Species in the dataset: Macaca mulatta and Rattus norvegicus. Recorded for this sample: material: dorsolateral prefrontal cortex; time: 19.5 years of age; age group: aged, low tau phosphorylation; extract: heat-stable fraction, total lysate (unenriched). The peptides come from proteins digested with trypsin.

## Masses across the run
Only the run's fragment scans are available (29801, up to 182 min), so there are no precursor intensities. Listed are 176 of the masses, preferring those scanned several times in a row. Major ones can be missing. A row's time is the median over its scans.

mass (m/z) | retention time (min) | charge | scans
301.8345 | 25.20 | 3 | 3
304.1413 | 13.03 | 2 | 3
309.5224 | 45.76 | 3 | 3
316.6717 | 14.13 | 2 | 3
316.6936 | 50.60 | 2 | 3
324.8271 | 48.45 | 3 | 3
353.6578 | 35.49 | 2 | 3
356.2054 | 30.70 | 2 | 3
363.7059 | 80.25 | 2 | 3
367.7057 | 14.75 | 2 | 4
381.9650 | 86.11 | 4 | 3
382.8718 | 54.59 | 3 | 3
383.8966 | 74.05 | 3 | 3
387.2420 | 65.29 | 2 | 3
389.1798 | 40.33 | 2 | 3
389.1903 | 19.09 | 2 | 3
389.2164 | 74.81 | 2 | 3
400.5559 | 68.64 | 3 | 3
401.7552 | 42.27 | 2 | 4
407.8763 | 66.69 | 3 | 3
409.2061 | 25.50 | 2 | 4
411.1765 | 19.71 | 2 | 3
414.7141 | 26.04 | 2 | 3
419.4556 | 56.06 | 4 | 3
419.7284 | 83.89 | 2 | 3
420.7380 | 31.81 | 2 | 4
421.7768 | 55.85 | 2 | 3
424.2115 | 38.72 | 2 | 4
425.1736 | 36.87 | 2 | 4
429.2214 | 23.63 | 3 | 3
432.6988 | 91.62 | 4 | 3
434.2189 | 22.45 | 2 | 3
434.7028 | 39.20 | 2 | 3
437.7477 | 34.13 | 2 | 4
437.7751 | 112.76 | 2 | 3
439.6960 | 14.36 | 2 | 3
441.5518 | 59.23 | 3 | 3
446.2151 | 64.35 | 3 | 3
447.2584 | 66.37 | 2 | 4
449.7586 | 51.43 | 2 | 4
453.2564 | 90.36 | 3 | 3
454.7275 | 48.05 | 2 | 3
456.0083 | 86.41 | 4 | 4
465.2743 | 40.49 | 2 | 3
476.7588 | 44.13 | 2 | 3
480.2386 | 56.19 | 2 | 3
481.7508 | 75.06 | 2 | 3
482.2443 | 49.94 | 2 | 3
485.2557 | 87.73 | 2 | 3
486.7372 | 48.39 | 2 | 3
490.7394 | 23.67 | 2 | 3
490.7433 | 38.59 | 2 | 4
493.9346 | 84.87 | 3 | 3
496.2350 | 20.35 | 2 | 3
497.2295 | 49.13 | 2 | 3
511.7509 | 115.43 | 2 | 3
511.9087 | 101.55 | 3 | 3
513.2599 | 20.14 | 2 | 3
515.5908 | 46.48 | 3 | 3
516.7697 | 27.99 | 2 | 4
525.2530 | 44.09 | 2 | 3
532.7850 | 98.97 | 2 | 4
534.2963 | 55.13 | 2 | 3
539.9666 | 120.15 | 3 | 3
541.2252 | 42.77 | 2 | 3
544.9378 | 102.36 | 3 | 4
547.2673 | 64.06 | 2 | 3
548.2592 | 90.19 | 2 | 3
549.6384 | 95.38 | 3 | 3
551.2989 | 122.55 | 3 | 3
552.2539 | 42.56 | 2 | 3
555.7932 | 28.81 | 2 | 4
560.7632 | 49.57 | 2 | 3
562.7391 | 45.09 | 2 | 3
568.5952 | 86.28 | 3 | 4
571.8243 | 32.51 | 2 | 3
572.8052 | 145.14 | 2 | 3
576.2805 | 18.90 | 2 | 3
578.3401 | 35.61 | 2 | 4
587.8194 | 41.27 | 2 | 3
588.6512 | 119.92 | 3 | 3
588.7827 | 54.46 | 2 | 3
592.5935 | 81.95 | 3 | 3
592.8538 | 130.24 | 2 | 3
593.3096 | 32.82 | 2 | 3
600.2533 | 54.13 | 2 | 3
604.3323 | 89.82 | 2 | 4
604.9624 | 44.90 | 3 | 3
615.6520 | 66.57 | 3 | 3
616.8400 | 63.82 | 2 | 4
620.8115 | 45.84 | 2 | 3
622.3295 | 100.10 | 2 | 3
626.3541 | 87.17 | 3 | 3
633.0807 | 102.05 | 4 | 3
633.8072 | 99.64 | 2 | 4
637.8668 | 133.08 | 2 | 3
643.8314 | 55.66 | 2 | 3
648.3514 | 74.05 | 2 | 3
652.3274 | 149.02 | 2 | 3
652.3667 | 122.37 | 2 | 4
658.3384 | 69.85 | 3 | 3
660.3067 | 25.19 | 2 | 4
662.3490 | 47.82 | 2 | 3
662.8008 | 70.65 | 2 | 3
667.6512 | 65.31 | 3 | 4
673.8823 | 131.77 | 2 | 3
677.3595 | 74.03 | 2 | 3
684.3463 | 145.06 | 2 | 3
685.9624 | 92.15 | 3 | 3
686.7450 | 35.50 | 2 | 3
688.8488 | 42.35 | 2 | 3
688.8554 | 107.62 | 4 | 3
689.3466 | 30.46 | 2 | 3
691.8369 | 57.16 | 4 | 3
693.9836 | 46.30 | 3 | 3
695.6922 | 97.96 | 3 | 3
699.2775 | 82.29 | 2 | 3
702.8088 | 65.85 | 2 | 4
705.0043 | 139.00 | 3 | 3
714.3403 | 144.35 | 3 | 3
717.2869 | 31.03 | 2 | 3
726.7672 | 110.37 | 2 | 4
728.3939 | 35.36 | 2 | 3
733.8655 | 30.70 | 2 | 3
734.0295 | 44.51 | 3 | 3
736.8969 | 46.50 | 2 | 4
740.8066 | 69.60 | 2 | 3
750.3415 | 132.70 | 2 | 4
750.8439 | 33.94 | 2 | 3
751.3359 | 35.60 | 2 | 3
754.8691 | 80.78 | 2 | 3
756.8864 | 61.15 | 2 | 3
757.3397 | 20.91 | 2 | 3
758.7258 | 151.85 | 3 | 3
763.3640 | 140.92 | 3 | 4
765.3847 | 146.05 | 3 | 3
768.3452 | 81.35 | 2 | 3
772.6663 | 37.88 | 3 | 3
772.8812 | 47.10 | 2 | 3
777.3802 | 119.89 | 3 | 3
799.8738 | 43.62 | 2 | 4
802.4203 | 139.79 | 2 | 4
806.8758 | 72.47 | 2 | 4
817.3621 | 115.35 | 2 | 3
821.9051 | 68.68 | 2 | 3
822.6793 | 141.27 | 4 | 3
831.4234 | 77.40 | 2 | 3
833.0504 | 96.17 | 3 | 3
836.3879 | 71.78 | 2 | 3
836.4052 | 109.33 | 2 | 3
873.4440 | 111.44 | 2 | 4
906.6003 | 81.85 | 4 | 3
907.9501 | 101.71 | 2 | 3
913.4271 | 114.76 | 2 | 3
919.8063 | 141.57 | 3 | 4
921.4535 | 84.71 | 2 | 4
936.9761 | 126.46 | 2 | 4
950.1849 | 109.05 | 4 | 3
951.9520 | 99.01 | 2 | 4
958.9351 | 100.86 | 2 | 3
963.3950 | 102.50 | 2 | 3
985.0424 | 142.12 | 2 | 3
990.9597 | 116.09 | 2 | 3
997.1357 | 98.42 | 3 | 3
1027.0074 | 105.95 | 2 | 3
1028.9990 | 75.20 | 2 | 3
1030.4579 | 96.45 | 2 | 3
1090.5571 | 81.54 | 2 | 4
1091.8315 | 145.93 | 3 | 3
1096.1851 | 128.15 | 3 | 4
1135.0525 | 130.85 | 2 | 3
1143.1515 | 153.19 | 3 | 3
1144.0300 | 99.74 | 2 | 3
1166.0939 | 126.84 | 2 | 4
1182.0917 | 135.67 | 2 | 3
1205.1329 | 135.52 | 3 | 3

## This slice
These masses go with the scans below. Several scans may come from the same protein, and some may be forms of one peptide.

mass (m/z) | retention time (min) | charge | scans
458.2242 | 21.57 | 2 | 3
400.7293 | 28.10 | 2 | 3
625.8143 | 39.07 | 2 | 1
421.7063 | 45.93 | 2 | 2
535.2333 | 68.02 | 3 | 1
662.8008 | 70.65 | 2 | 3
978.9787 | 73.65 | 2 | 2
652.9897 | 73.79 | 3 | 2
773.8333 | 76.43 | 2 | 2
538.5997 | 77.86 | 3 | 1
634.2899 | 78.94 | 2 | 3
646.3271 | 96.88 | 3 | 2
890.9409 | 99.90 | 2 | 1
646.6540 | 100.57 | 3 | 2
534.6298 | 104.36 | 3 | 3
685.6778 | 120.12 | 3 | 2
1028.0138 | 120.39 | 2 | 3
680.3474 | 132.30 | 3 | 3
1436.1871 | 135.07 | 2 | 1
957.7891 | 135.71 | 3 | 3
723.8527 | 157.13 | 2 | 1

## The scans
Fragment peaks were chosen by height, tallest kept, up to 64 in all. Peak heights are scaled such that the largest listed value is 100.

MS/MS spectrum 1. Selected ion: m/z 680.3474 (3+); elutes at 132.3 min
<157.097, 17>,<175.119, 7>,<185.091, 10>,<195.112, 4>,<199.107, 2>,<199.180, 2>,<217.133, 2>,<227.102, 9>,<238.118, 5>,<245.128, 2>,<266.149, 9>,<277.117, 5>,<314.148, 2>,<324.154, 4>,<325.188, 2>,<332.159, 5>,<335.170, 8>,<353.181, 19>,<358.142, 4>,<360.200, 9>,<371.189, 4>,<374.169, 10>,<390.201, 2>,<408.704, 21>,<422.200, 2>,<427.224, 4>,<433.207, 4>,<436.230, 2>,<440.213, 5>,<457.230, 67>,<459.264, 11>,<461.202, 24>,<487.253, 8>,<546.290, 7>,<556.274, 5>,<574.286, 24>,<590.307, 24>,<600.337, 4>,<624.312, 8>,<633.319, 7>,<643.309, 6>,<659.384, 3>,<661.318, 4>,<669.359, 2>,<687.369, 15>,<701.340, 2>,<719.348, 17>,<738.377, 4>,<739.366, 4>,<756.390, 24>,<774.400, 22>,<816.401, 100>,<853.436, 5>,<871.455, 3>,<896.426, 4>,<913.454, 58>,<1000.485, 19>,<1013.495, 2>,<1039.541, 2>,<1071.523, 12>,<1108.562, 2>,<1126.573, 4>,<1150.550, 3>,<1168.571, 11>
Plausible peptides:
1) SPFEIISPPASPPEMVGQR - secure, 98%
Protein: Microtubule associated protein 1A (EGK_17426, G7MX09)
Fragment annotation: 157.097: a_2+, 175.119: y_1+, 185.091: b_2+, 195.112: int. PP, 199.107: int. PE-CO, 217.133: int. PF-CO, 227.102: int. PE, 245.128: int. PF, 266.149: int. PPA, 277.117: int. FE, 314.148: b_3-H2O+, 324.154: int. PPE, 332.159: b_3+, 353.181: int. SPPA, 358.142: int. PEM, 360.200: y_3+, 374.169: int. PFE, 390.201: int. FEI, 408.704: y_7++, 433.207: a_4+, 457.230: y_8++, 459.264: y_4+, 461.202: b_4+, 487.253: int. PFEI, 546.290: a_5+, 556.274: b_5-H2O+, 574.286: b_5+, 590.307: y_5+, 600.337: int. PFEII, 624.312: y_12-H2O++, 633.319: y_12++, 669.359: b_6-H2O+, 687.369: b_6+, 701.340: y_6-H2O+, 719.348: y_6+, 756.390: b_7-H2O+, 774.400: b_7+, 816.401: y_7+, 853.436: b_8-H2O+, 871.455: b_8+, 896.426: y_8-NH3+, 913.454: y_8+, 1000.485: y_9+, 1039.541: b_10+, 1071.523: y_10+, 1108.562: b_11-H2O+, 1126.573: b_11+, 1168.571: y_11+

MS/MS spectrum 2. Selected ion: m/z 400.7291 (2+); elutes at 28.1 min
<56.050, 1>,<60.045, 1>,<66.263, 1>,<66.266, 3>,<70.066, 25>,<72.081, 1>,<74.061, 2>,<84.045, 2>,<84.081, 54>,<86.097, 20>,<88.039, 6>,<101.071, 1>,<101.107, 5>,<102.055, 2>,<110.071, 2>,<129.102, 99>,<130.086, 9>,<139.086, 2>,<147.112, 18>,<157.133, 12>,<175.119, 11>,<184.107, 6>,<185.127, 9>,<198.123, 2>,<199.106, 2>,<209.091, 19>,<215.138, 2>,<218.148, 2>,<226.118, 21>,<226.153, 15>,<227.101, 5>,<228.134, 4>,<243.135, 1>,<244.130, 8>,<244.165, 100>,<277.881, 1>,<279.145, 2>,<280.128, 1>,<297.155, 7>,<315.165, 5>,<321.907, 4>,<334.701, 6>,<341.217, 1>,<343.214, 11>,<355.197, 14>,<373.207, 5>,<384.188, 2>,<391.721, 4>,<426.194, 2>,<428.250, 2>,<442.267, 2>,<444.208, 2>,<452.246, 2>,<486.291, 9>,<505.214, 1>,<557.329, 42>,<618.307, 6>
Plausible peptides:
1) DKALEPK - secure, 99%
Protein: Microtubule associated protein 1A (EGK_17426, G7MX09)
Fragment annotation: 70.066: P immonium, 84.045: E-H2O immonium, 84.081: K-NH3 immonium, 86.097: L/I immonium, 88.039: a_1+, 101.107: K immonium, 102.055: E immonium, 129.102: y_1-H2O+, 130.086: y_1-NH3+, 147.112: y_1+, 157.133: int. AL-CO, 185.127: int. AL, 215.138: int. LE-CO, 226.118: b_2-H2O+, 226.153: y_2-H2O+, 227.101: b_2-NH3+, 243.135: int. LE, 244.130: b_2+, 244.165: y_2+, 279.145: b_5++, 297.155: b_3-H2O+, 315.165: b_3+, 334.701: y_6-NH3++, 343.214: y_6++, 355.197: y_3-H2O+, 373.207: y_3+, 391.721: precursor-H2O++, 428.250: b_4+, 442.267: int. KALE, 486.291: y_4+, 557.329: y_5+

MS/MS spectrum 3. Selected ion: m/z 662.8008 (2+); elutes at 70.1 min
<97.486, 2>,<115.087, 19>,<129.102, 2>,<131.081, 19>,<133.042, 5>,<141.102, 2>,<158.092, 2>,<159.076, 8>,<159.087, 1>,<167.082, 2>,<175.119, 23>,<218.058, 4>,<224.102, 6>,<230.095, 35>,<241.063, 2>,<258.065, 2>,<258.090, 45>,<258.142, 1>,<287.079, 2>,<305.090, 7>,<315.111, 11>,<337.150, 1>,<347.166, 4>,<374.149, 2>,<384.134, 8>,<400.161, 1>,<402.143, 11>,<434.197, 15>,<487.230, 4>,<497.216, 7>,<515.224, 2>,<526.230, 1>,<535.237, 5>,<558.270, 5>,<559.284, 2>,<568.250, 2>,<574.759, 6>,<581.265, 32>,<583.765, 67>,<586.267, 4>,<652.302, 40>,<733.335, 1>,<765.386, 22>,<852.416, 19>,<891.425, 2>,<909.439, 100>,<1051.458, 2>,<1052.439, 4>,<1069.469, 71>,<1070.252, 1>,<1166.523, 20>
Plausible peptides:
1) SAPC(cam)GSLAFSGDR - secure, 99%
Protein: Microtubule associated protein 1A (EGK_17426, G7MX09)
Fragment annotation: 131.081: a_2+, 133.042: C(cam) immonium, 158.092: y_1-NH3+, 159.076: b_2+, 175.119: y_1+, 218.058: int. C(cam)G, 230.095: int. PC(cam)-CO, 258.090: int. PC(cam), 258.142: int. GSL, 287.079: int. C(cam)GS-H2O, 305.090: int. C(cam)GS, 315.111: int. PC(cam)G, 347.166: y_3+, 402.143: int. PC(cam)GS, 434.197: y_4+, 515.224: int. PC(cam)GSL, 526.230: y_10-H2O++, 535.237: y_10++, 574.759: y_11-H2O++, 581.265: y_5+, 583.765: y_11++, 586.267: int. PC(cam)GSLA, 652.302: y_6+, 765.386: y_7+, 852.416: y_8+, 891.425: y_9-H2O+, 909.439: y_9+, 1051.458: y_10-H2O+, 1052.439: y_10-NH3+, 1069.469: y_10+, 1166.523: y_11+

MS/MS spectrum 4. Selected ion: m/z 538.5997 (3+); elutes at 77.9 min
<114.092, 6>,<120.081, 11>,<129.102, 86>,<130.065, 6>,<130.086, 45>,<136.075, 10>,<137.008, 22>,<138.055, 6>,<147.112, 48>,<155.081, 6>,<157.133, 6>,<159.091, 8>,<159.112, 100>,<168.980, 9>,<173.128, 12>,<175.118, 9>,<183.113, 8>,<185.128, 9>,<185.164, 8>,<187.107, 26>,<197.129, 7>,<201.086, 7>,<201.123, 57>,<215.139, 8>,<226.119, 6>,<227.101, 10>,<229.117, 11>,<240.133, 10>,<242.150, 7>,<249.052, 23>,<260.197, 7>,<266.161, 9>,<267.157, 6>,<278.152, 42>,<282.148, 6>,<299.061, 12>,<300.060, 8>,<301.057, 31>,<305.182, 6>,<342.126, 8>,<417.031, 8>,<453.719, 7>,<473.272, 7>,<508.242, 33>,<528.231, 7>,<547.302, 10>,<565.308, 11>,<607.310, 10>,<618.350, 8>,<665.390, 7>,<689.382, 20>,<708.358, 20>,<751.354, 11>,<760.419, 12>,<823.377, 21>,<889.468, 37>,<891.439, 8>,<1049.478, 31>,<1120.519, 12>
Plausible peptides:
1) VEHKAPEDTVTEMK - secure, 99%
Protein: Microtubule associated protein 1A (EGK_17426, G7MX09)
Fragment annotation: 129.102: y_1-H2O+, 130.086: y_1-NH3+, 147.112: y_1+, 201.123: a_2+, 229.117: b_2+, 278.152: y_2+, 342.126: int. PED, 453.719: b_8++, 508.242: y_4+, 547.302: b_5-H2O+, 565.308: b_5+, 607.310: y_5+, 708.358: y_6+, 823.377: y_7+, 1049.478: y_9+, 1120.519: y_10+

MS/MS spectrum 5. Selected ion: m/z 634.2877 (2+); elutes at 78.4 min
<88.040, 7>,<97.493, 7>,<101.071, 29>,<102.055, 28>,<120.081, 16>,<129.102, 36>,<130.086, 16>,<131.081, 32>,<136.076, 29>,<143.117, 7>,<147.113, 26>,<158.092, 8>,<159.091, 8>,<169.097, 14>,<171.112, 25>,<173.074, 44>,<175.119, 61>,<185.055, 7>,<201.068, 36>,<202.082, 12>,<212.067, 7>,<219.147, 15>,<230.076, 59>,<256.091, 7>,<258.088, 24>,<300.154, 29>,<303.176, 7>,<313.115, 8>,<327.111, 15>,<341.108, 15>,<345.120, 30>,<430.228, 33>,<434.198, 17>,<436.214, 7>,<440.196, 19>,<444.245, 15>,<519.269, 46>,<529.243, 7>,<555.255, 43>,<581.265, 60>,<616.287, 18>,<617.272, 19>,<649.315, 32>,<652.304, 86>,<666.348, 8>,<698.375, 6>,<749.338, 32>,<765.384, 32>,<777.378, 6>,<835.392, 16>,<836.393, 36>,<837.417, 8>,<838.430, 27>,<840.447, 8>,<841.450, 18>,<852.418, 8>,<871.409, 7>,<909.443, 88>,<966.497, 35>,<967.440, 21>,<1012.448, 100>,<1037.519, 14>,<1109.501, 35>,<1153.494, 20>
Against scan 3, the neutral mass is about 57.03 Da lighter. The peaks in common include that scan's y_1+, y_4+, y_5+, y_6+, y_7+, y_8+ and y_9+. Moved by the same mass, divided by the ion's charge: scan 3's y_10+ to 1012.448, y_11+ to 1109.501, y_11++ to 555.255.
Plausible peptides:
1) SAPCGSLAFSGDR - secure, 99%
Protein: Microtubule associated protein 1A (EGK_17426, G7MX09)
Fragment annotation: 88.040: D immonium, 120.081: F immonium, 131.081: a_2+, 158.092: y_1-NH3+, 175.119: y_1+, 258.088: int. PCG, 345.120: int. PCGS, 434.198: y_4+, 529.243: int. PCGSLA, 555.255: y_11++, 581.265: y_5+, 652.304: y_6+, 765.384: y_7+, 835.392: y_8-NH3+, 852.418: y_8+, 909.443: y_9+, 1012.448: y_10+, 1109.501: y_11+

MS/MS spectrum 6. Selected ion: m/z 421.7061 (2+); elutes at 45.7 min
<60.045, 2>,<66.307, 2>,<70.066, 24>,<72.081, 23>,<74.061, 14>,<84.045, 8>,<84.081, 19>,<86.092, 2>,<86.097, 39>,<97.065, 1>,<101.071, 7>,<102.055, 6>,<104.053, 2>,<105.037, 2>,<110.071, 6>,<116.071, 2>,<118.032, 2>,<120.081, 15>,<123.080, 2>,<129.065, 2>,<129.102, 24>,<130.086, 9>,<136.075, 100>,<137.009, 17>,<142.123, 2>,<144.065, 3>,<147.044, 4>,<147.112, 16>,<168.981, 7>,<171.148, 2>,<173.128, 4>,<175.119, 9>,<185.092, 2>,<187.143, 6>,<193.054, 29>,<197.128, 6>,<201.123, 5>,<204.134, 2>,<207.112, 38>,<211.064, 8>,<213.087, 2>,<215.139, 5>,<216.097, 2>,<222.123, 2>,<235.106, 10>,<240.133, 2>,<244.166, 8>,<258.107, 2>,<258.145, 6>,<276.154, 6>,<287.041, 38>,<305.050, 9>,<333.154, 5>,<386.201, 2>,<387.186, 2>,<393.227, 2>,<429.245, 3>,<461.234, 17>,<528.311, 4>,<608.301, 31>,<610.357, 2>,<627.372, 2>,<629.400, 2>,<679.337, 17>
Plausible peptides:
1) YAFGQEK - secure, 99%
Protein: NADH dehydrogenase [ubiquinone] 1 alpha subcomplex subunit 2 (NDUFA2, H9EV74)
Fragment annotation: 84.045: E-H2O immonium, 84.081: K-NH3 immonium, 101.071: Q immonium, 102.055: E immonium, 120.081: F immonium, 129.102: y_1-H2O+, 130.086: y_1-NH3+, 136.075: Y immonium, 147.112: y_1+, 207.112: a_2+, 235.106: b_2+, 258.107: int. QE, 258.145: y_2-H2O+, 276.154: y_2+, 333.154: int. FGQ, 386.201: y_3-H2O+, 387.186: y_3-NH3+, 461.234: y_4+, 608.301: y_5+, 679.337: y_6+

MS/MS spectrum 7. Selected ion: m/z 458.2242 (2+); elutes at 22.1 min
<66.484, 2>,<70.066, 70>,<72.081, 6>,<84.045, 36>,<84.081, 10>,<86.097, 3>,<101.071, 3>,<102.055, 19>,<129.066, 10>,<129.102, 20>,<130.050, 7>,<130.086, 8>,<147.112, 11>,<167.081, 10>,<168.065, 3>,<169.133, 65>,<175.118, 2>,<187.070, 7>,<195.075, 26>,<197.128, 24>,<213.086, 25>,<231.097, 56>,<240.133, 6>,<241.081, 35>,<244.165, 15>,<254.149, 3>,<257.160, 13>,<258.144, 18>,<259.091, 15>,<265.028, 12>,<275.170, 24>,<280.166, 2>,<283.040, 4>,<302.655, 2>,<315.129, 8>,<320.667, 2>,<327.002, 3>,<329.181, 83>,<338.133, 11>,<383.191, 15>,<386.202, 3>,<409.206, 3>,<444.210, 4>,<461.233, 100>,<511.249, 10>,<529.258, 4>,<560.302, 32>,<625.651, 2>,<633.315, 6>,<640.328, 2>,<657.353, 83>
Plausible peptides:
1) EEPVGEQK - secure, 99%
Protein: Microtubule associated protein 1A (EGK_17426, G7MX09)
Fragment annotation: 70.066: P immonium, 72.081: V immonium, 84.045: E-H2O immonium, 84.081: K-NH3 immonium, 101.071: Q immonium, 102.055: a_1+, 129.102: y_1-H2O+, 130.086: y_1-NH3+, 147.112: y_1+, 169.133: int. PV-CO, 187.070: int. GE, 197.128: int. PV, 231.097: a_2+, 241.081: b_2-H2O+, 254.149: int. PVG, 257.160: y_2-H2O+, 258.144: y_2-NH3+, 259.091: b_2+, 275.170: y_2+, 315.129: int. GEQ, 320.667: y_6-NH3++, 329.181: y_6++, 338.133: b_3-H2O+, 383.191: int. EPVG, 386.202: y_3-H2O+, 444.210: y_4-NH3+, 461.233: y_4+, 511.249: int. PVGEQ, 560.302: y_5+, 640.328: y_6-NH3+, 657.353: y_6+

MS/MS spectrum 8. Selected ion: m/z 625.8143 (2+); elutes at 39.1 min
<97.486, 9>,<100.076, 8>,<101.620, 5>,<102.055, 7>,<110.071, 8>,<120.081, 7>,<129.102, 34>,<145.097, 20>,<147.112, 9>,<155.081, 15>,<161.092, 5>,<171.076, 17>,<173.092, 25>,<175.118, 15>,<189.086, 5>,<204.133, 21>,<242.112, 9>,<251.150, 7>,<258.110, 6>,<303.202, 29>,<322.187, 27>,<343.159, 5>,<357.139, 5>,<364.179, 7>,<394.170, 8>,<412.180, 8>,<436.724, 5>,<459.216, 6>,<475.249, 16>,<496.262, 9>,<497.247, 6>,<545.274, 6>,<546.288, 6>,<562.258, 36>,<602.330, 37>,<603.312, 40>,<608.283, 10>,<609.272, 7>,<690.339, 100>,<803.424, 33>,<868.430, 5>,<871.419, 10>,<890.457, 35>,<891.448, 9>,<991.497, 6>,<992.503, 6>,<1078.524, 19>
Plausible peptides:
1) ATSTSISGAGDVGK - secure, 99%
Protein: MAP7 domain containing 2 (MAP7D2, A0A1D5Q3T0)
Fragment annotation: 129.102: y_1-H2O+, 145.097: a_2+, 147.112: y_1+, 155.081: b_2-H2O+, 161.092: int. TS-CO, 171.076: int. TS-H2O, 173.092: b_2+, 189.086: int. TS, 204.133: y_2+, 242.112: b_3-H2O+, 303.202: y_3+, 343.159: b_4-H2O+, 436.724: y_10-H2O++, 475.249: y_5+, 496.262: y_11++, 546.288: y_6+, 603.312: y_7+, 690.339: y_8+, 803.424: y_9+, 890.457: y_10+, 991.497: y_11+, 992.503: y_11+ iso1, 1078.524: y_12+

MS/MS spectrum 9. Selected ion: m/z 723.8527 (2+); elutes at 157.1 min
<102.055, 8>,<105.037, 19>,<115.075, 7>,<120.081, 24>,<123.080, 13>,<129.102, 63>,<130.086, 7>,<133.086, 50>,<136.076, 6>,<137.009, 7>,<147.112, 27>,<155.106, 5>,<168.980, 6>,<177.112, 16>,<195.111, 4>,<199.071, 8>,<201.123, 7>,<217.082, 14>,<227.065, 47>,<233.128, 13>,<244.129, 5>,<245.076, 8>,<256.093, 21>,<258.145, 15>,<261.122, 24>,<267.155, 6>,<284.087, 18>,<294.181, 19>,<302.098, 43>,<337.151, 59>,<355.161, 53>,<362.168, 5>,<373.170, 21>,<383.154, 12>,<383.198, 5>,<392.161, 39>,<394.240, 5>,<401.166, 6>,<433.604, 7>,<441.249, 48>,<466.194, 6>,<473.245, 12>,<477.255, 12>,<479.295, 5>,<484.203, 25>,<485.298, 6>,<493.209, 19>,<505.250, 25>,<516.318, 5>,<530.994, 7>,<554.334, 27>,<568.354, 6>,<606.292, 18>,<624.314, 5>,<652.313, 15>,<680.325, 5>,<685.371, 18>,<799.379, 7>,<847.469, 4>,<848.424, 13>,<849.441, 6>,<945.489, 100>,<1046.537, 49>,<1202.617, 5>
Plausible peptides:
1) EDGVTPYMIFFK - secure, 99%
Protein: Translationally-controlled tumor protein (TPT1, A0A1D5R125)
Fragment annotation: 102.055: a_1+, 120.081: F immonium, 129.102: y_1-H2O+, 130.086: y_1-NH3+, 136.076: Y immonium, 147.112: y_1+, 201.123: int. VT, 217.082: a_2+, 227.065: b_2-H2O+, 233.128: int. PY-CO, 245.076: b_2+, 258.145: int. GVT, 261.122: int. PY, 284.087: b_3-H2O+, 294.181: y_2+, 302.098: b_3+, 362.168: int. TPY, 373.170: a_4+, 383.154: b_4-H2O+, 392.161: int. PYM, 401.166: b_4+, 441.249: y_3+, 473.245: y_7++, 484.203: b_5-H2O+, 493.209: int. TPYM, 505.250: int. PYMI, 554.334: y_4+, 652.313: int. PYMIF, 685.371: y_5+, 799.379: int. PYMIFF, 945.489: y_7+, 1046.537: y_8+, 1202.617: y_10+

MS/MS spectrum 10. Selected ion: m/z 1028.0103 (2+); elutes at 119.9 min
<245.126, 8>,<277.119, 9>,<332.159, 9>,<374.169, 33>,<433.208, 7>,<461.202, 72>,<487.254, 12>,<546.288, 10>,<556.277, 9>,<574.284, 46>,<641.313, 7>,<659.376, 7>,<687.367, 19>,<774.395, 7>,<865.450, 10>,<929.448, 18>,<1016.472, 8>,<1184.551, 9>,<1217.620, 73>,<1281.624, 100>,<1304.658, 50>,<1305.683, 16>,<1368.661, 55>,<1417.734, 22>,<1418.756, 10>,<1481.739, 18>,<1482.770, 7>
Against scan 1, this peptide measures about 15.99 Da heavier. Recurring here: that scan's b_3+, b_4+, b_5+, b_6+ and b_7+. Moved by the same mass, divided by the ion's charge: scan 1's y_8+ to 929.448, y_9+ to 1016.472, y_11+ to 1184.551, y_12++ to 641.313.
Plausible peptides:
1) SPFEIISPPASPPEM(ox)VGQR - probable, 90%
Protein: Microtubule associated protein 1A (EGK_17426, G7MX09)
Fragment annotation: 245.126: int. PF, 277.119: int. FE, 332.159: b_3+, 374.169: int. PFE, 433.208: a_4+, 461.202: b_4+, 487.254: int. PFEI, 546.288: a_5+, 556.277: b_5-H2O+, 574.284: b_5+, 641.313: y_12++, 659.376: a_6+, 687.367: b_6+, 774.395: b_7+, 865.450: y_8-CH4SO+, 929.448: y_8+, 1016.472: y_9+, 1184.551: y_11+, 1217.620: y_12-CH4SO+, 1281.624: y_12+, 1304.658: y_13-CH4SO+, 1368.661: y_13+, 1417.734: y_14-CH4SO+, 1481.739: y_14+

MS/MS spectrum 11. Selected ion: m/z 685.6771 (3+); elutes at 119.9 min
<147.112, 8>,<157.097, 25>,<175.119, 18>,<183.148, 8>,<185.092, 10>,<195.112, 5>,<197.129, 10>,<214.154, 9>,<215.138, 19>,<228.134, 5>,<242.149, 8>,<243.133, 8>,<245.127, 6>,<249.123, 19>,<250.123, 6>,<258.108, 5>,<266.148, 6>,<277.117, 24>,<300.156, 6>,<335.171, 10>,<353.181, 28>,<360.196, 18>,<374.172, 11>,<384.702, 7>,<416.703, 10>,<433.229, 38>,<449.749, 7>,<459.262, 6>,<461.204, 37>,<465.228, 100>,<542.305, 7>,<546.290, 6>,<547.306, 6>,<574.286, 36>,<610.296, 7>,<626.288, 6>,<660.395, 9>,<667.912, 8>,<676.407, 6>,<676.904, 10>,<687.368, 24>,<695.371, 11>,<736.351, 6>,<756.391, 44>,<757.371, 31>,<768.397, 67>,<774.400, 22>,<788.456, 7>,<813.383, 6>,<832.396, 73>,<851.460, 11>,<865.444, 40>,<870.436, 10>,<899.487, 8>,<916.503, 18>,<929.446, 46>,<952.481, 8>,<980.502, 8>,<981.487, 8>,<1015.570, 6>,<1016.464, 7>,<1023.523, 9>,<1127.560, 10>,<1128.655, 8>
Same neutral mass as scan 10, in a different charge state and at about the same time. Shared peaks include scan 10's b_4+, b_5+, b_6+, b_7+, y_8+ and y_9+.
Plausible peptides:
1) SPFEIISPPASPPEM(ox)VGQR - secure, 99%
Protein: Microtubule associated protein 1A (EGK_17426, G7MX09)
Fragment annotation: 157.097: a_2+, 175.119: y_1+, 185.092: b_2+, 195.112: int. PP, 215.138: int. EI-CO, 243.133: int. EI, 245.127: int. PF, 249.123: int. FE-CO, 266.148: int. PPA, 277.117: int. FE, 353.181: int. SPPA, 360.196: y_3+, 374.172: int. PFE, 384.702: y_7-CH4SO++, 416.703: y_7++, 433.229: y_8-CH4SO++, 459.262: y_4+, 461.204: b_4+, 465.228: y_8++, 542.305: y_5-CH4SO+, 546.290: a_5+, 574.286: b_5+, 687.368: b_6+, 756.391: b_7-H2O+, 768.397: y_7-CH4SO+, 774.400: b_7+, 832.396: y_7+, 865.444: y_8-CH4SO+, 929.446: y_8+, 952.481: y_9-CH4SO+, 1016.464: y_9+, 1023.523: y_10-CH4SO+

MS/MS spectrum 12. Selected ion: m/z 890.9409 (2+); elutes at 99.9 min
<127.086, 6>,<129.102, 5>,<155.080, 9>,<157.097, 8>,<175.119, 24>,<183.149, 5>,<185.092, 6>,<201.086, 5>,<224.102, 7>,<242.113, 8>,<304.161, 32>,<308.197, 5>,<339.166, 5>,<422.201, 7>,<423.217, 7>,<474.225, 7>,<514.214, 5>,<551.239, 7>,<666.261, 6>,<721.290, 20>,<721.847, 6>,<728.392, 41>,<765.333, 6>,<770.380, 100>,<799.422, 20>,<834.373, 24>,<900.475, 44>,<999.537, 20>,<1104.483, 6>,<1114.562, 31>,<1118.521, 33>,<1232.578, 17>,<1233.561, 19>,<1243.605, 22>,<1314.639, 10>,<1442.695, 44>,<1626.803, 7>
Plausible peptides:
1) GPSPPLNGNILSC(cam)SPDR - probable, 90%
Protein: Microtubule associated protein 1A (EGK_17426, G7MX09)
Fragment annotation: 127.086: a_2+, 155.080: b_2+, 157.097: int. PS-CO, 175.119: y_1+, 185.092: int. PS, 224.102: b_3-H2O+, 242.113: b_3+, 308.197: int. PPL, 339.166: b_4+, 474.225: y_4+, 721.290: y_6+, 721.847: y_13++, 770.380: y_14++, 834.373: y_7+, 1118.521: y_10+, 1232.578: y_11+, 1442.695: y_13+, 1626.803: y_15+

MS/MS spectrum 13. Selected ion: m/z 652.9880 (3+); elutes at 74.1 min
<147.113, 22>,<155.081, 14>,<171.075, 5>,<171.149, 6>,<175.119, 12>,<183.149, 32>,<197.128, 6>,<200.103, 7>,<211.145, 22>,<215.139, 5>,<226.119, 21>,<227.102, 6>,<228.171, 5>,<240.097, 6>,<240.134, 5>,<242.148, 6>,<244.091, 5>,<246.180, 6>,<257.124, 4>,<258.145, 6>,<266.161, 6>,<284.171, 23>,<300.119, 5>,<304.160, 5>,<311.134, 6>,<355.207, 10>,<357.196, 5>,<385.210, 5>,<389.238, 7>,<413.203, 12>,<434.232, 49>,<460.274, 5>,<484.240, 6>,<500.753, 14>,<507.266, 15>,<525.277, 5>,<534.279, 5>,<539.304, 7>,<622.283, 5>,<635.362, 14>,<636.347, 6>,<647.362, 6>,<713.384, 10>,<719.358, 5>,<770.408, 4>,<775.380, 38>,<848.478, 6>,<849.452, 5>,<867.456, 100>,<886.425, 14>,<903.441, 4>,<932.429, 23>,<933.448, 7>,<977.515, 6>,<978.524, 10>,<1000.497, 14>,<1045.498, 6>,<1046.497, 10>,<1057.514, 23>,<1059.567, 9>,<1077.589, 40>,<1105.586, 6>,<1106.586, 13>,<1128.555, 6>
Plausible peptides:
1) ESTLAQQAAGPQGEEALEK - probable, 90%
Protein: MAP7 domain containing 2 (MAP7D2, A0A1D5Q3T0)
Fragment annotation: 147.113: y_1+, 200.103: int. AAG, 226.119: int. AGP, 258.145: y_2-H2O+, 300.119: b_3-H2O+, 389.238: y_3+, 413.203: b_4-H2O+, 460.274: y_4+, 484.240: b_5-H2O+, 500.753: y_9++, 719.358: y_14-H2O++, 775.380: y_7+, 886.425: y_8-NH3+, 903.441: y_8+, 1000.497: y_9+, 1057.514: y_10+, 1128.555: y_11+

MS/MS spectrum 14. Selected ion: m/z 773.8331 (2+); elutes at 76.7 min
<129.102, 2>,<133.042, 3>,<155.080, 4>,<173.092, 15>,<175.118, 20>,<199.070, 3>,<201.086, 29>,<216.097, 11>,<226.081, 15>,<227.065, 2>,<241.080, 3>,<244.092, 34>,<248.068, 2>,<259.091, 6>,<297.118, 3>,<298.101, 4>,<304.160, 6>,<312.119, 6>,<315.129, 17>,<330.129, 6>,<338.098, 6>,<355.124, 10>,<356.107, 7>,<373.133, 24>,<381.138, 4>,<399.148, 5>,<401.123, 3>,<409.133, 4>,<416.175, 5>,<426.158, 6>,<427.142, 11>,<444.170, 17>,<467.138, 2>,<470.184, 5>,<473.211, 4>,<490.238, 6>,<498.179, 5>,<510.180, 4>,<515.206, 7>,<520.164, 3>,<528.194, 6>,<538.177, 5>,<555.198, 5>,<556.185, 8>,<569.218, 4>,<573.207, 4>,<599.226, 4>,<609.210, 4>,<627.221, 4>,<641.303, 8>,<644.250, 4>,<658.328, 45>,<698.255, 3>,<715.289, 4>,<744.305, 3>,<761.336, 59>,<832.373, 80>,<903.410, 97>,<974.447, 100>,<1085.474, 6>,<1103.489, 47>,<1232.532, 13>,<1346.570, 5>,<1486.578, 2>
Plausible peptides:
1) AENEEAAACPAWER - secure, 99%
Protein: Microtubule associated protein 1A (EGK_17426, G7MX09)
Fragment annotation: 173.092: a_2+, 175.118: y_1+, 201.086: b_2+, 216.097: int. EN-CO, 226.081: int. EN-H2O, 241.080: int. EE-H2O, 244.092: int. EN, 259.091: int. EE, 297.118: b_3-H2O+, 298.101: b_3-NH3+, 304.160: y_2+, 312.119: int. EEA-H2O, 315.129: b_3+, 330.129: int. EEA, 355.124: int. ENE-H2O, 373.133: int. ENE, 416.175: a_4+, 426.158: b_4-H2O+, 427.142: b_4-NH3+, 444.170: b_4+, 473.211: y_3-NH3+, 490.238: y_3+, 555.198: b_5-H2O+, 556.185: b_5-NH3+, 573.207: b_5+, 627.221: b_6-NH3+, 641.303: y_5-NH3+, 644.250: b_6+, 658.328: y_5+, 698.255: b_7-NH3+, 715.289: b_7+, 744.305: y_6-NH3+, 761.336: y_6+, 832.373: y_7+, 903.410: y_8+, 974.447: y_9+, 1085.474: y_10-H2O+, 1103.489: y_10+, 1232.532: y_11+, 1346.570: y_12+

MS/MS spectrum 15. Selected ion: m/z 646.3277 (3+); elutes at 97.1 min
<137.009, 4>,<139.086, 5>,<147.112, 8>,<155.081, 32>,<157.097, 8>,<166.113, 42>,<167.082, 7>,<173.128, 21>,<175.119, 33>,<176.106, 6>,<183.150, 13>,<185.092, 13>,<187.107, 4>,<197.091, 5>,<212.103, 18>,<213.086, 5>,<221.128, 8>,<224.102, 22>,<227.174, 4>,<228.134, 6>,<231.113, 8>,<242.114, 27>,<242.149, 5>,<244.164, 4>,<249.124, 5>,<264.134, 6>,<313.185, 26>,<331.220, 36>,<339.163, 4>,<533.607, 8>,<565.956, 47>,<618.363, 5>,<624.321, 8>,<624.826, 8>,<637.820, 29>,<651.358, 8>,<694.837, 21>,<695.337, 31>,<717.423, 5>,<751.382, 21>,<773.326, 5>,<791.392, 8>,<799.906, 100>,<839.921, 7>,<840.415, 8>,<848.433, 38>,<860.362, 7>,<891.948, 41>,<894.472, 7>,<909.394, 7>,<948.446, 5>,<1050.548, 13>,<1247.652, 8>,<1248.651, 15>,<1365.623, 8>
Against scan 12, the neutral mass is about 156.09 Da heavier. Shared peaks include scan 12's b_2+, b_3+, b_4+ and y_1+. Moved by the same mass, divided by the ion's charge: scan 12's y_13++ to 799.906 (y_14++ here), y_14++ to 848.433 (y_15++ here).
Plausible peptides:
1) GPSPPLNGNILSC(cam)SPDRR - probable, 90%
Protein: Microtubule associated protein 1A (EGK_17426, G7MX09)
Fragment annotation: 155.081: b_2+, 157.097: int. PS-CO, 166.113: y_2++, 167.082: int. PS-H2O, 175.119: y_1+, 185.092: int. PS, 213.086: int. PD, 224.102: b_3-H2O+, 227.174: int. IL, 228.134: int. LN, 242.114: b_3+, 331.220: y_2+, 339.163: b_4+, 565.956: y_15+++, 637.820: y_11++, 694.837: y_12++, 695.337: y_12++ iso1, 751.382: y_13++, 791.392: y_14-NH3++, 799.906: y_14++, 839.921: y_15-NH3++, 848.433: y_15++, 860.362: y_7-NH3+, 891.948: y_16++

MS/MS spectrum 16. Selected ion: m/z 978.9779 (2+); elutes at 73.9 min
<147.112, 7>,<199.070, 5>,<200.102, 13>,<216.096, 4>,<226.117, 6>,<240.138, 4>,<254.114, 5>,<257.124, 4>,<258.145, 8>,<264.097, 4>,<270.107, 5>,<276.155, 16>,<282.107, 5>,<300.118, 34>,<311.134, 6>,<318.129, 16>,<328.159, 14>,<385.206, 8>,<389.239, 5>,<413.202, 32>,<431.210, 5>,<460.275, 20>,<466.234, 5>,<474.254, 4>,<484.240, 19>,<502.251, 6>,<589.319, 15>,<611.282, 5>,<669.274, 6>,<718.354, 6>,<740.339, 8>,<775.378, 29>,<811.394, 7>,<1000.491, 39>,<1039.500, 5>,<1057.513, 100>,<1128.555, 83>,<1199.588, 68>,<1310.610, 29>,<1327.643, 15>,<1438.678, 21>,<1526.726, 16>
Same neutral mass as scan 13, at another charge and at about the same time. Shared peaks include scan 13's y_1+, y_3+, y_4+, y_7+, y_9+, y_10+ and y_11+.
Plausible peptides:
1) ESTLAQQAAGPQGEEALEK - secure, 99%
Protein: MAP7 domain containing 2 (MAP7D2, A0A1D5Q3T0)
Fragment annotation: 147.112: y_1+, 199.070: b_2-H2O+, 200.102: int. AQ, 226.117: int. PQ, 257.124: int. QQ, 258.145: y_2-H2O+, 276.155: y_2+, 300.118: b_3-H2O+, 318.129: b_3+, 328.159: int. AQQ, 389.239: y_3+, 413.202: b_4-H2O+, 431.210: b_4+, 460.275: y_4+, 474.254: a_5+, 484.240: b_5-H2O+, 502.251: b_5+, 589.319: y_5+, 718.354: y_6+, 775.378: y_7+, 811.394: b_8-H2O+, 1000.491: y_9+, 1039.500: y_10-H2O+, 1057.513: y_10+, 1128.555: y_11+, 1199.588: y_12+, 1310.610: y_13-NH3+, 1327.643: y_13+, 1438.678: y_14-NH3+, 1526.726: y_15+

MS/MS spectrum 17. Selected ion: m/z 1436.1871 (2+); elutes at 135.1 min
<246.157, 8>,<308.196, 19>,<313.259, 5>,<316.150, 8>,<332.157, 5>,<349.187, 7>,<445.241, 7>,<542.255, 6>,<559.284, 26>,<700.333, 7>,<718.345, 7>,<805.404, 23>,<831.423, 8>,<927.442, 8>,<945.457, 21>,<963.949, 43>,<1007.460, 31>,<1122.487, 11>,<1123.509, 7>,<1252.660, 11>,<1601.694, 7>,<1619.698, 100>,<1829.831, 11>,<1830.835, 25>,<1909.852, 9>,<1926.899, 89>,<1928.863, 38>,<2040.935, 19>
Plausible peptides:
1) GELSPSFLNPPLPPSTDDSDLSTEEAR - probable, 90%
Protein: Microtubule associated protein 1A (EGK_17426, G7MX09)
Fragment annotation: 246.157: y_2+, 308.196: int. PPL, 316.150: int. SDL, 445.241: int. PSFL, 559.284: int. PSFLN, 700.333: b_7-H2O+, 718.345: b_7+, 805.404: y_7+, 831.423: b_8+, 927.442: b_9-H2O+, 945.457: b_9+, 963.949: y_18++, 1007.460: y_9+, 1122.487: y_10+, 1252.660: b_12+, 1601.694: y_15-H2O+, 1619.698: y_15+, 1829.831: y_17+, 1909.852: y_18-NH3+, 1926.899: y_18+, 2040.935: y_19+

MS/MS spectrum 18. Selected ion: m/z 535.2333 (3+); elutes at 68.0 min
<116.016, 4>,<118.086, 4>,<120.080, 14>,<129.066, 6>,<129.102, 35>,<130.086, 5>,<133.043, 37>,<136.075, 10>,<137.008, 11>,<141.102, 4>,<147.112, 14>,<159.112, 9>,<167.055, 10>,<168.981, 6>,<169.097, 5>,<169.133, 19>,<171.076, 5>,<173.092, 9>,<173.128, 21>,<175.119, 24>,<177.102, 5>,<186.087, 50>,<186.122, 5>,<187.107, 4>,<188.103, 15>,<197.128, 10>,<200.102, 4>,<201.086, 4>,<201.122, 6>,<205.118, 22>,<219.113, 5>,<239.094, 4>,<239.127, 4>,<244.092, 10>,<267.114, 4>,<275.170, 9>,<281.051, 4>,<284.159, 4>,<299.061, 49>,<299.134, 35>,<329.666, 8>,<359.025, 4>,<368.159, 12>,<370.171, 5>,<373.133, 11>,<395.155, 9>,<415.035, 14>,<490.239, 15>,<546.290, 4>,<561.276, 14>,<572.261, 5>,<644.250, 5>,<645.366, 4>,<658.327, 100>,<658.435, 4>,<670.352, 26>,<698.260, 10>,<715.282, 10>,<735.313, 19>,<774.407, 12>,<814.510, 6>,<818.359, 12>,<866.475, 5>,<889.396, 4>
Relative to scan 14, the neutral mass is about 57.03 Da heavier. Shared peaks include scan 14's b_2+, b_6+, b_7+, y_1+, y_3+ and y_5+. Shifted by that mass: that scan's y_6+ to 818.359, y_7+ to 889.396.
Plausible peptides:
1) AENEEAAAC(cam)PAWER - secure, 99%
Protein: Microtubule associated protein 1A (EGK_17426, G7MX09)
Fragment annotation: 133.043: C(cam) immonium, 173.092: a_2+, 175.119: y_1+, 201.086: b_2+, 329.666: y_5++, 373.133: int. ENE, 490.239: y_3+, 561.276: y_4+, 644.250: b_6+, 658.327: y_5+, 698.260: b_7-NH3+, 715.282: b_7+, 818.359: y_6+, 889.396: y_7+

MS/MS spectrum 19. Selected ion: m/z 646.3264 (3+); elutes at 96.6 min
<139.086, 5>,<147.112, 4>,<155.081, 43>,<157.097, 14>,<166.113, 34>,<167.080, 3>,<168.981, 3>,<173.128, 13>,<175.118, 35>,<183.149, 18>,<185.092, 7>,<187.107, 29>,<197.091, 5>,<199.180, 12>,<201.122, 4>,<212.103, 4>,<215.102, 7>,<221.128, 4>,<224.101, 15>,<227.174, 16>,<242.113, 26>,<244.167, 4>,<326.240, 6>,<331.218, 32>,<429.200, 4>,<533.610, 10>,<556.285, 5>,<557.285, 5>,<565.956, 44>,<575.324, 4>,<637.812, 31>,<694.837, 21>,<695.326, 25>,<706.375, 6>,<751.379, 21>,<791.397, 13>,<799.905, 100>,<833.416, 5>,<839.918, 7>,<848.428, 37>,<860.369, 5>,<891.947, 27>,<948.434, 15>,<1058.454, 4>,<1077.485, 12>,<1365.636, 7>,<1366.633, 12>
Same precursor as scan 15. The peaks in common include that scan's y_2++, y_11++, y_12++, y_13++, y_14++, y_15++, y_15+++ and y_16++.
Plausible peptides:
1) GPSPPLNGNILSC(cam)SPDRR - probable, 90%
Protein: Microtubule associated protein 1A (EGK_17426, G7MX09)
Fragment annotation: 155.081: b_2+, 157.097: int. PS-CO, 166.113: y_2++, 167.080: int. PS-H2O, 173.128: int. LS-CO, 175.118: y_1+, 185.092: int. PS, 199.180: int. IL-CO, 201.122: int. LS, 224.101: b_3-H2O+, 227.174: int. IL, 242.113: b_3+, 331.218: y_2+, 565.956: y_15+++, 637.812: y_11++, 694.837: y_12++, 751.379: y_13++, 791.397: y_14-NH3++, 799.905: y_14++, 839.918: y_15-NH3++, 848.428: y_15++, 860.369: y_7-NH3+, 891.947: y_16++

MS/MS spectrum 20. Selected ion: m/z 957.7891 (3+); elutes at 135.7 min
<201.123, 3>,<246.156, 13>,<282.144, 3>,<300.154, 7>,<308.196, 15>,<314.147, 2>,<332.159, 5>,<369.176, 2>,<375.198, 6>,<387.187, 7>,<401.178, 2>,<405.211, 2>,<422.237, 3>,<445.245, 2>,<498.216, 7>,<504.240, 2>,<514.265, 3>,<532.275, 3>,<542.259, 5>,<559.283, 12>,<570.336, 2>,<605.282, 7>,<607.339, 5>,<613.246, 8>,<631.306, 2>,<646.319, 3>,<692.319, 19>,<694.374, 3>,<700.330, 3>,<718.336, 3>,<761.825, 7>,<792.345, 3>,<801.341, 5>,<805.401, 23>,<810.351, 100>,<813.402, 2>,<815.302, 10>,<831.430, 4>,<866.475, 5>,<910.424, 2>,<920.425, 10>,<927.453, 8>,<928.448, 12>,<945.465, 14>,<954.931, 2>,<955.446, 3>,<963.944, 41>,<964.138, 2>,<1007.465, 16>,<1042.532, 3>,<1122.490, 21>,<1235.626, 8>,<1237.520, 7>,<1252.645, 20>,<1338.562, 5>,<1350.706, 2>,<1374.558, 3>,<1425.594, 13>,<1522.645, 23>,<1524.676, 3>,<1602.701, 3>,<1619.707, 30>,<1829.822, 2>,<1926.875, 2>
The same neutral mass as scan 17, at another charge. Shared peaks include scan 17's y_2+, y_7+, y_9+, y_10+, y_15+, y_17+, y_18+ and y_18++.
Plausible peptides:
1) GELSPSFLNPPLPPSTDDSDLSTEEAR - secure, 99%
Protein: Microtubule associated protein 1A (EGK_17426, G7MX09)
Fragment annotation: 201.123: int. LS, 246.156: y_2+, 282.144: b_3-H2O+, 300.154: b_3+, 308.196: int. PPL, 314.147: int. PSF-H2O, 332.159: int. PSF, 369.176: b_4-H2O+, 375.198: y_3+, 387.187: b_4+, 422.237: int. LNPP, 445.245: int. PSFL, 498.216: int. PPSTD, 504.240: y_4+, 559.283: int. PSFLN, 605.282: y_5+, 613.246: int. PPSTDD, 692.319: y_6+, 700.330: b_7-H2O+, 718.336: b_7+, 761.825: y_14++, 801.341: y_15-H2O++, 805.401: y_7+, 810.351: y_15++, 813.402: b_8-H2O+, 831.430: b_8+, 920.425: y_8+, 927.453: b_9-H2O+, 928.448: b_9-NH3+, 945.465: b_9+, 954.931: y_18-H2O++, 955.446: y_18-NH3++, 963.944: y_18++, 1007.465: y_9+, 1042.532: b_10+, 1122.490: y_10+, 1235.626: b_12-NH3+, 1237.520: y_11+, 1252.645: b_12+, 1338.562: y_12+, 1425.594: y_13+, 1522.645: y_14+, 1619.707: y_15+, 1829.822: y_17+, 1926.875: y_18+

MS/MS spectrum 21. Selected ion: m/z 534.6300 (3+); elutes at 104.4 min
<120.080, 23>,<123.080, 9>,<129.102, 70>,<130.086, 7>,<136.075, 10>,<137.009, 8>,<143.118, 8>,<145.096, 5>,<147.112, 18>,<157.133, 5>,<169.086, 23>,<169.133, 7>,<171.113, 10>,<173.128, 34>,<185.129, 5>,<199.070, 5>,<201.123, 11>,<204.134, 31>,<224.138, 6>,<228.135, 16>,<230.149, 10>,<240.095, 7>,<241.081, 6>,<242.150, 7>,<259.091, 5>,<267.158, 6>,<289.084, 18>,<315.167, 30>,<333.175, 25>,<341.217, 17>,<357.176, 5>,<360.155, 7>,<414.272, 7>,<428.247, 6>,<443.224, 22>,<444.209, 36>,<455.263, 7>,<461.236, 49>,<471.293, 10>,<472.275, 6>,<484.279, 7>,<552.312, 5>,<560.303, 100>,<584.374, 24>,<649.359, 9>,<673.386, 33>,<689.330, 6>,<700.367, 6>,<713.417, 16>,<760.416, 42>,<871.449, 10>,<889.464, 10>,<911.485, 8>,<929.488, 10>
Plausible peptides:
1) TKALGLEESLVQEGK - secure, 99%
Protein: Microtubule associated protein 1A (EGK_17426, G7MX09)
Fragment annotation: 129.102: y_1-H2O+, 130.086: y_1-NH3+, 143.118: int. LG-CO, 147.112: y_1+, 157.133: int. AL-CO, 171.113: int. LG, 173.128: int. SL-CO, 185.129: int. AL, 201.123: int. SL, 204.134: y_2+, 228.135: int. VQ, 230.149: b_2+, 241.081: int. EE-H2O, 242.150: int. ALG, 259.091: int. EE, 315.167: y_3-H2O+, 333.175: y_3+, 341.217: int. LVQ, 357.176: int. VQE, 414.272: b_4+, 428.247: int. SLVQ, 443.224: y_4-H2O+, 444.209: y_4-NH3+, 461.236: y_4+, 471.293: b_5+, 560.303: y_5+, 584.374: b_6+, 673.386: y_6+, 713.417: b_7+, 760.416: y_7+, 871.449: y_8-H2O+, 889.464: y_8+, 911.485: b_9-H2O+, 929.488: b_9+

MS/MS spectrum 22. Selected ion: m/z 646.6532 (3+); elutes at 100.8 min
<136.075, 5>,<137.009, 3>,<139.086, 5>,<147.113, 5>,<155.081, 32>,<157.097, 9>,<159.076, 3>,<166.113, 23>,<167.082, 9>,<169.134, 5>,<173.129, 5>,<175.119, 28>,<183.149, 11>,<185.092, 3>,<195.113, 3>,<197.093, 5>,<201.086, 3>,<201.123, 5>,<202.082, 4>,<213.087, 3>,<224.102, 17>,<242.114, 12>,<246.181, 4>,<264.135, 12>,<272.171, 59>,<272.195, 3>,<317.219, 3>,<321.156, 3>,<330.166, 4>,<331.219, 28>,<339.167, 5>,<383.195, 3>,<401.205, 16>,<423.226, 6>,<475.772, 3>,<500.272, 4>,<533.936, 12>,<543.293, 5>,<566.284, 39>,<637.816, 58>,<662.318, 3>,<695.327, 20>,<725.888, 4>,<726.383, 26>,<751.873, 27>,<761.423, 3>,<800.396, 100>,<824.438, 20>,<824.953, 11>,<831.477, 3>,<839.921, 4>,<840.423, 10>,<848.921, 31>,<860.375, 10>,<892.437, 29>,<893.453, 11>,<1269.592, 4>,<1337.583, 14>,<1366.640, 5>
Relative to scan 15, the neutral mass is about 0.98 Da heavier. Shared peaks include that scan's b_2+, b_3+, b_4+, y_1+, y_2+, y_2++ and y_11++. Shifted by that mass, divided by the ion's charge: scan 15's y_12++ to 695.327, y_13++ to 751.873, y_14++ to 800.396, y_15++ to 848.921, y_15+++ to 566.284.
Plausible peptides:
1) GPSPPLN(deam)GNILSC(cam)SPDRR - secure, 99%
Protein: Microtubule associated protein 1A (EGK_17426, G7MX09)
Fragment annotation: 155.081: b_2+, 157.097: int. PS-CO, 166.113: y_2++, 167.082: int. PS-H2O, 173.129: int. LS-CO, 175.119: y_1+, 185.092: int. PS, 195.113: int. PP, 201.123: int. LS, 213.087: int. PD, 224.102: b_3-H2O+, 242.114: b_3+, 321.156: b_4-H2O+, 331.219: y_2+, 339.167: b_4+, 543.293: y_4+, 566.284: y_15+++, 637.816: y_11++, 695.327: y_12++, 751.873: y_13++, 800.396: y_14++, 839.921: y_15-H2O++, 848.921: y_15++, 892.437: y_16++

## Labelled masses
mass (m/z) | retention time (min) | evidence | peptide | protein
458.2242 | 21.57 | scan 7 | EEPVGEQK | Microtubule associated protein 1A (G7MX09)
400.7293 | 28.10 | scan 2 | DKALEPK | Microtubule associated protein 1A (G7MX09)
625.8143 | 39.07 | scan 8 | ATSTSISGAGDVGK | MAP7D2
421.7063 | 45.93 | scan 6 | YAFGQEK | NDUFA2
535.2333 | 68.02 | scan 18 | AENEEAAAC(cam)PAWER | Microtubule associated protein 1A (G7MX09)
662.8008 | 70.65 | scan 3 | SAPC(cam)GSLAFSGDR | Microtubule associated protein 1A (G7MX09)
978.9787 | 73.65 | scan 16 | ESTLAQQAAGPQGEEALEK | MAP7D2
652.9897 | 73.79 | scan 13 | ESTLAQQAAGPQGEEALEK | MAP7D2
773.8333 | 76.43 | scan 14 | AENEEAAACPAWER | Microtubule associated protein 1A (G7MX09)
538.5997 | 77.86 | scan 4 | VEHKAPEDTVTEMK | Microtubule associated protein 1A (G7MX09)
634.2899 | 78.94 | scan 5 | SAPCGSLAFSGDR | Microtubule associated protein 1A (G7MX09)
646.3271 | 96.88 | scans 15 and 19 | GPSPPLNGNILSC(cam)SPDRR | Microtubule associated protein 1A (G7MX09)
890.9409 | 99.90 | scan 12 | GPSPPLNGNILSC(cam)SPDR | Microtubule associated protein 1A (G7MX09)
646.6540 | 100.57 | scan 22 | GPSPPLN(deam)GNILSC(cam)SPDRR | Microtubule associated protein 1A (G7MX09)
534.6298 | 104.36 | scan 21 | TKALGLEESLVQEGK | Microtubule associated protein 1A (G7MX09)
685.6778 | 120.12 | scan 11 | SPFEIISPPASPPEM(ox)VGQR | Microtubule associated protein 1A (G7MX09)
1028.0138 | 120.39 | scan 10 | SPFEIISPPASPPEM(ox)VGQR | Microtubule associated protein 1A (G7MX09)
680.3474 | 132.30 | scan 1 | SPFEIISPPASPPEMVGQR | Microtubule associated protein 1A (G7MX09)
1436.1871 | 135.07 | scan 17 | GELSPSFLNPPLPPSTDDSDLSTEEAR | Microtubule associated protein 1A (G7MX09)
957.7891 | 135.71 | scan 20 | GELSPSFLNPPLPPSTDDSDLSTEEAR | Microtubule associated protein 1A (G7MX09)
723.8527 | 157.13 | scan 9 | EDGVTPYMIFFK | TPT1

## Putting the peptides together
- Scans 1, 2, 3, 4, 5, 7, 10, 11, 12, 14, 15, 17, 18, 19, 20, 21 and 22: 10 peptides of Microtubule associated protein 1A (EGK_17426, G7MX09). These scans cover residues 1665-1671, 1787-1800, 1899-1913, 1939-1946, 2072-2090, 2353-2370, 2469-2481, 2658-2671 and 2727-2753 of its 2992 residues.
- Scans 8, 13 and 16: 2 peptides of MAP7 domain containing 2 (MAP7D2, A0A1D5Q3T0). These scans cover residues 253-266 and 368-386 of its 760 residues.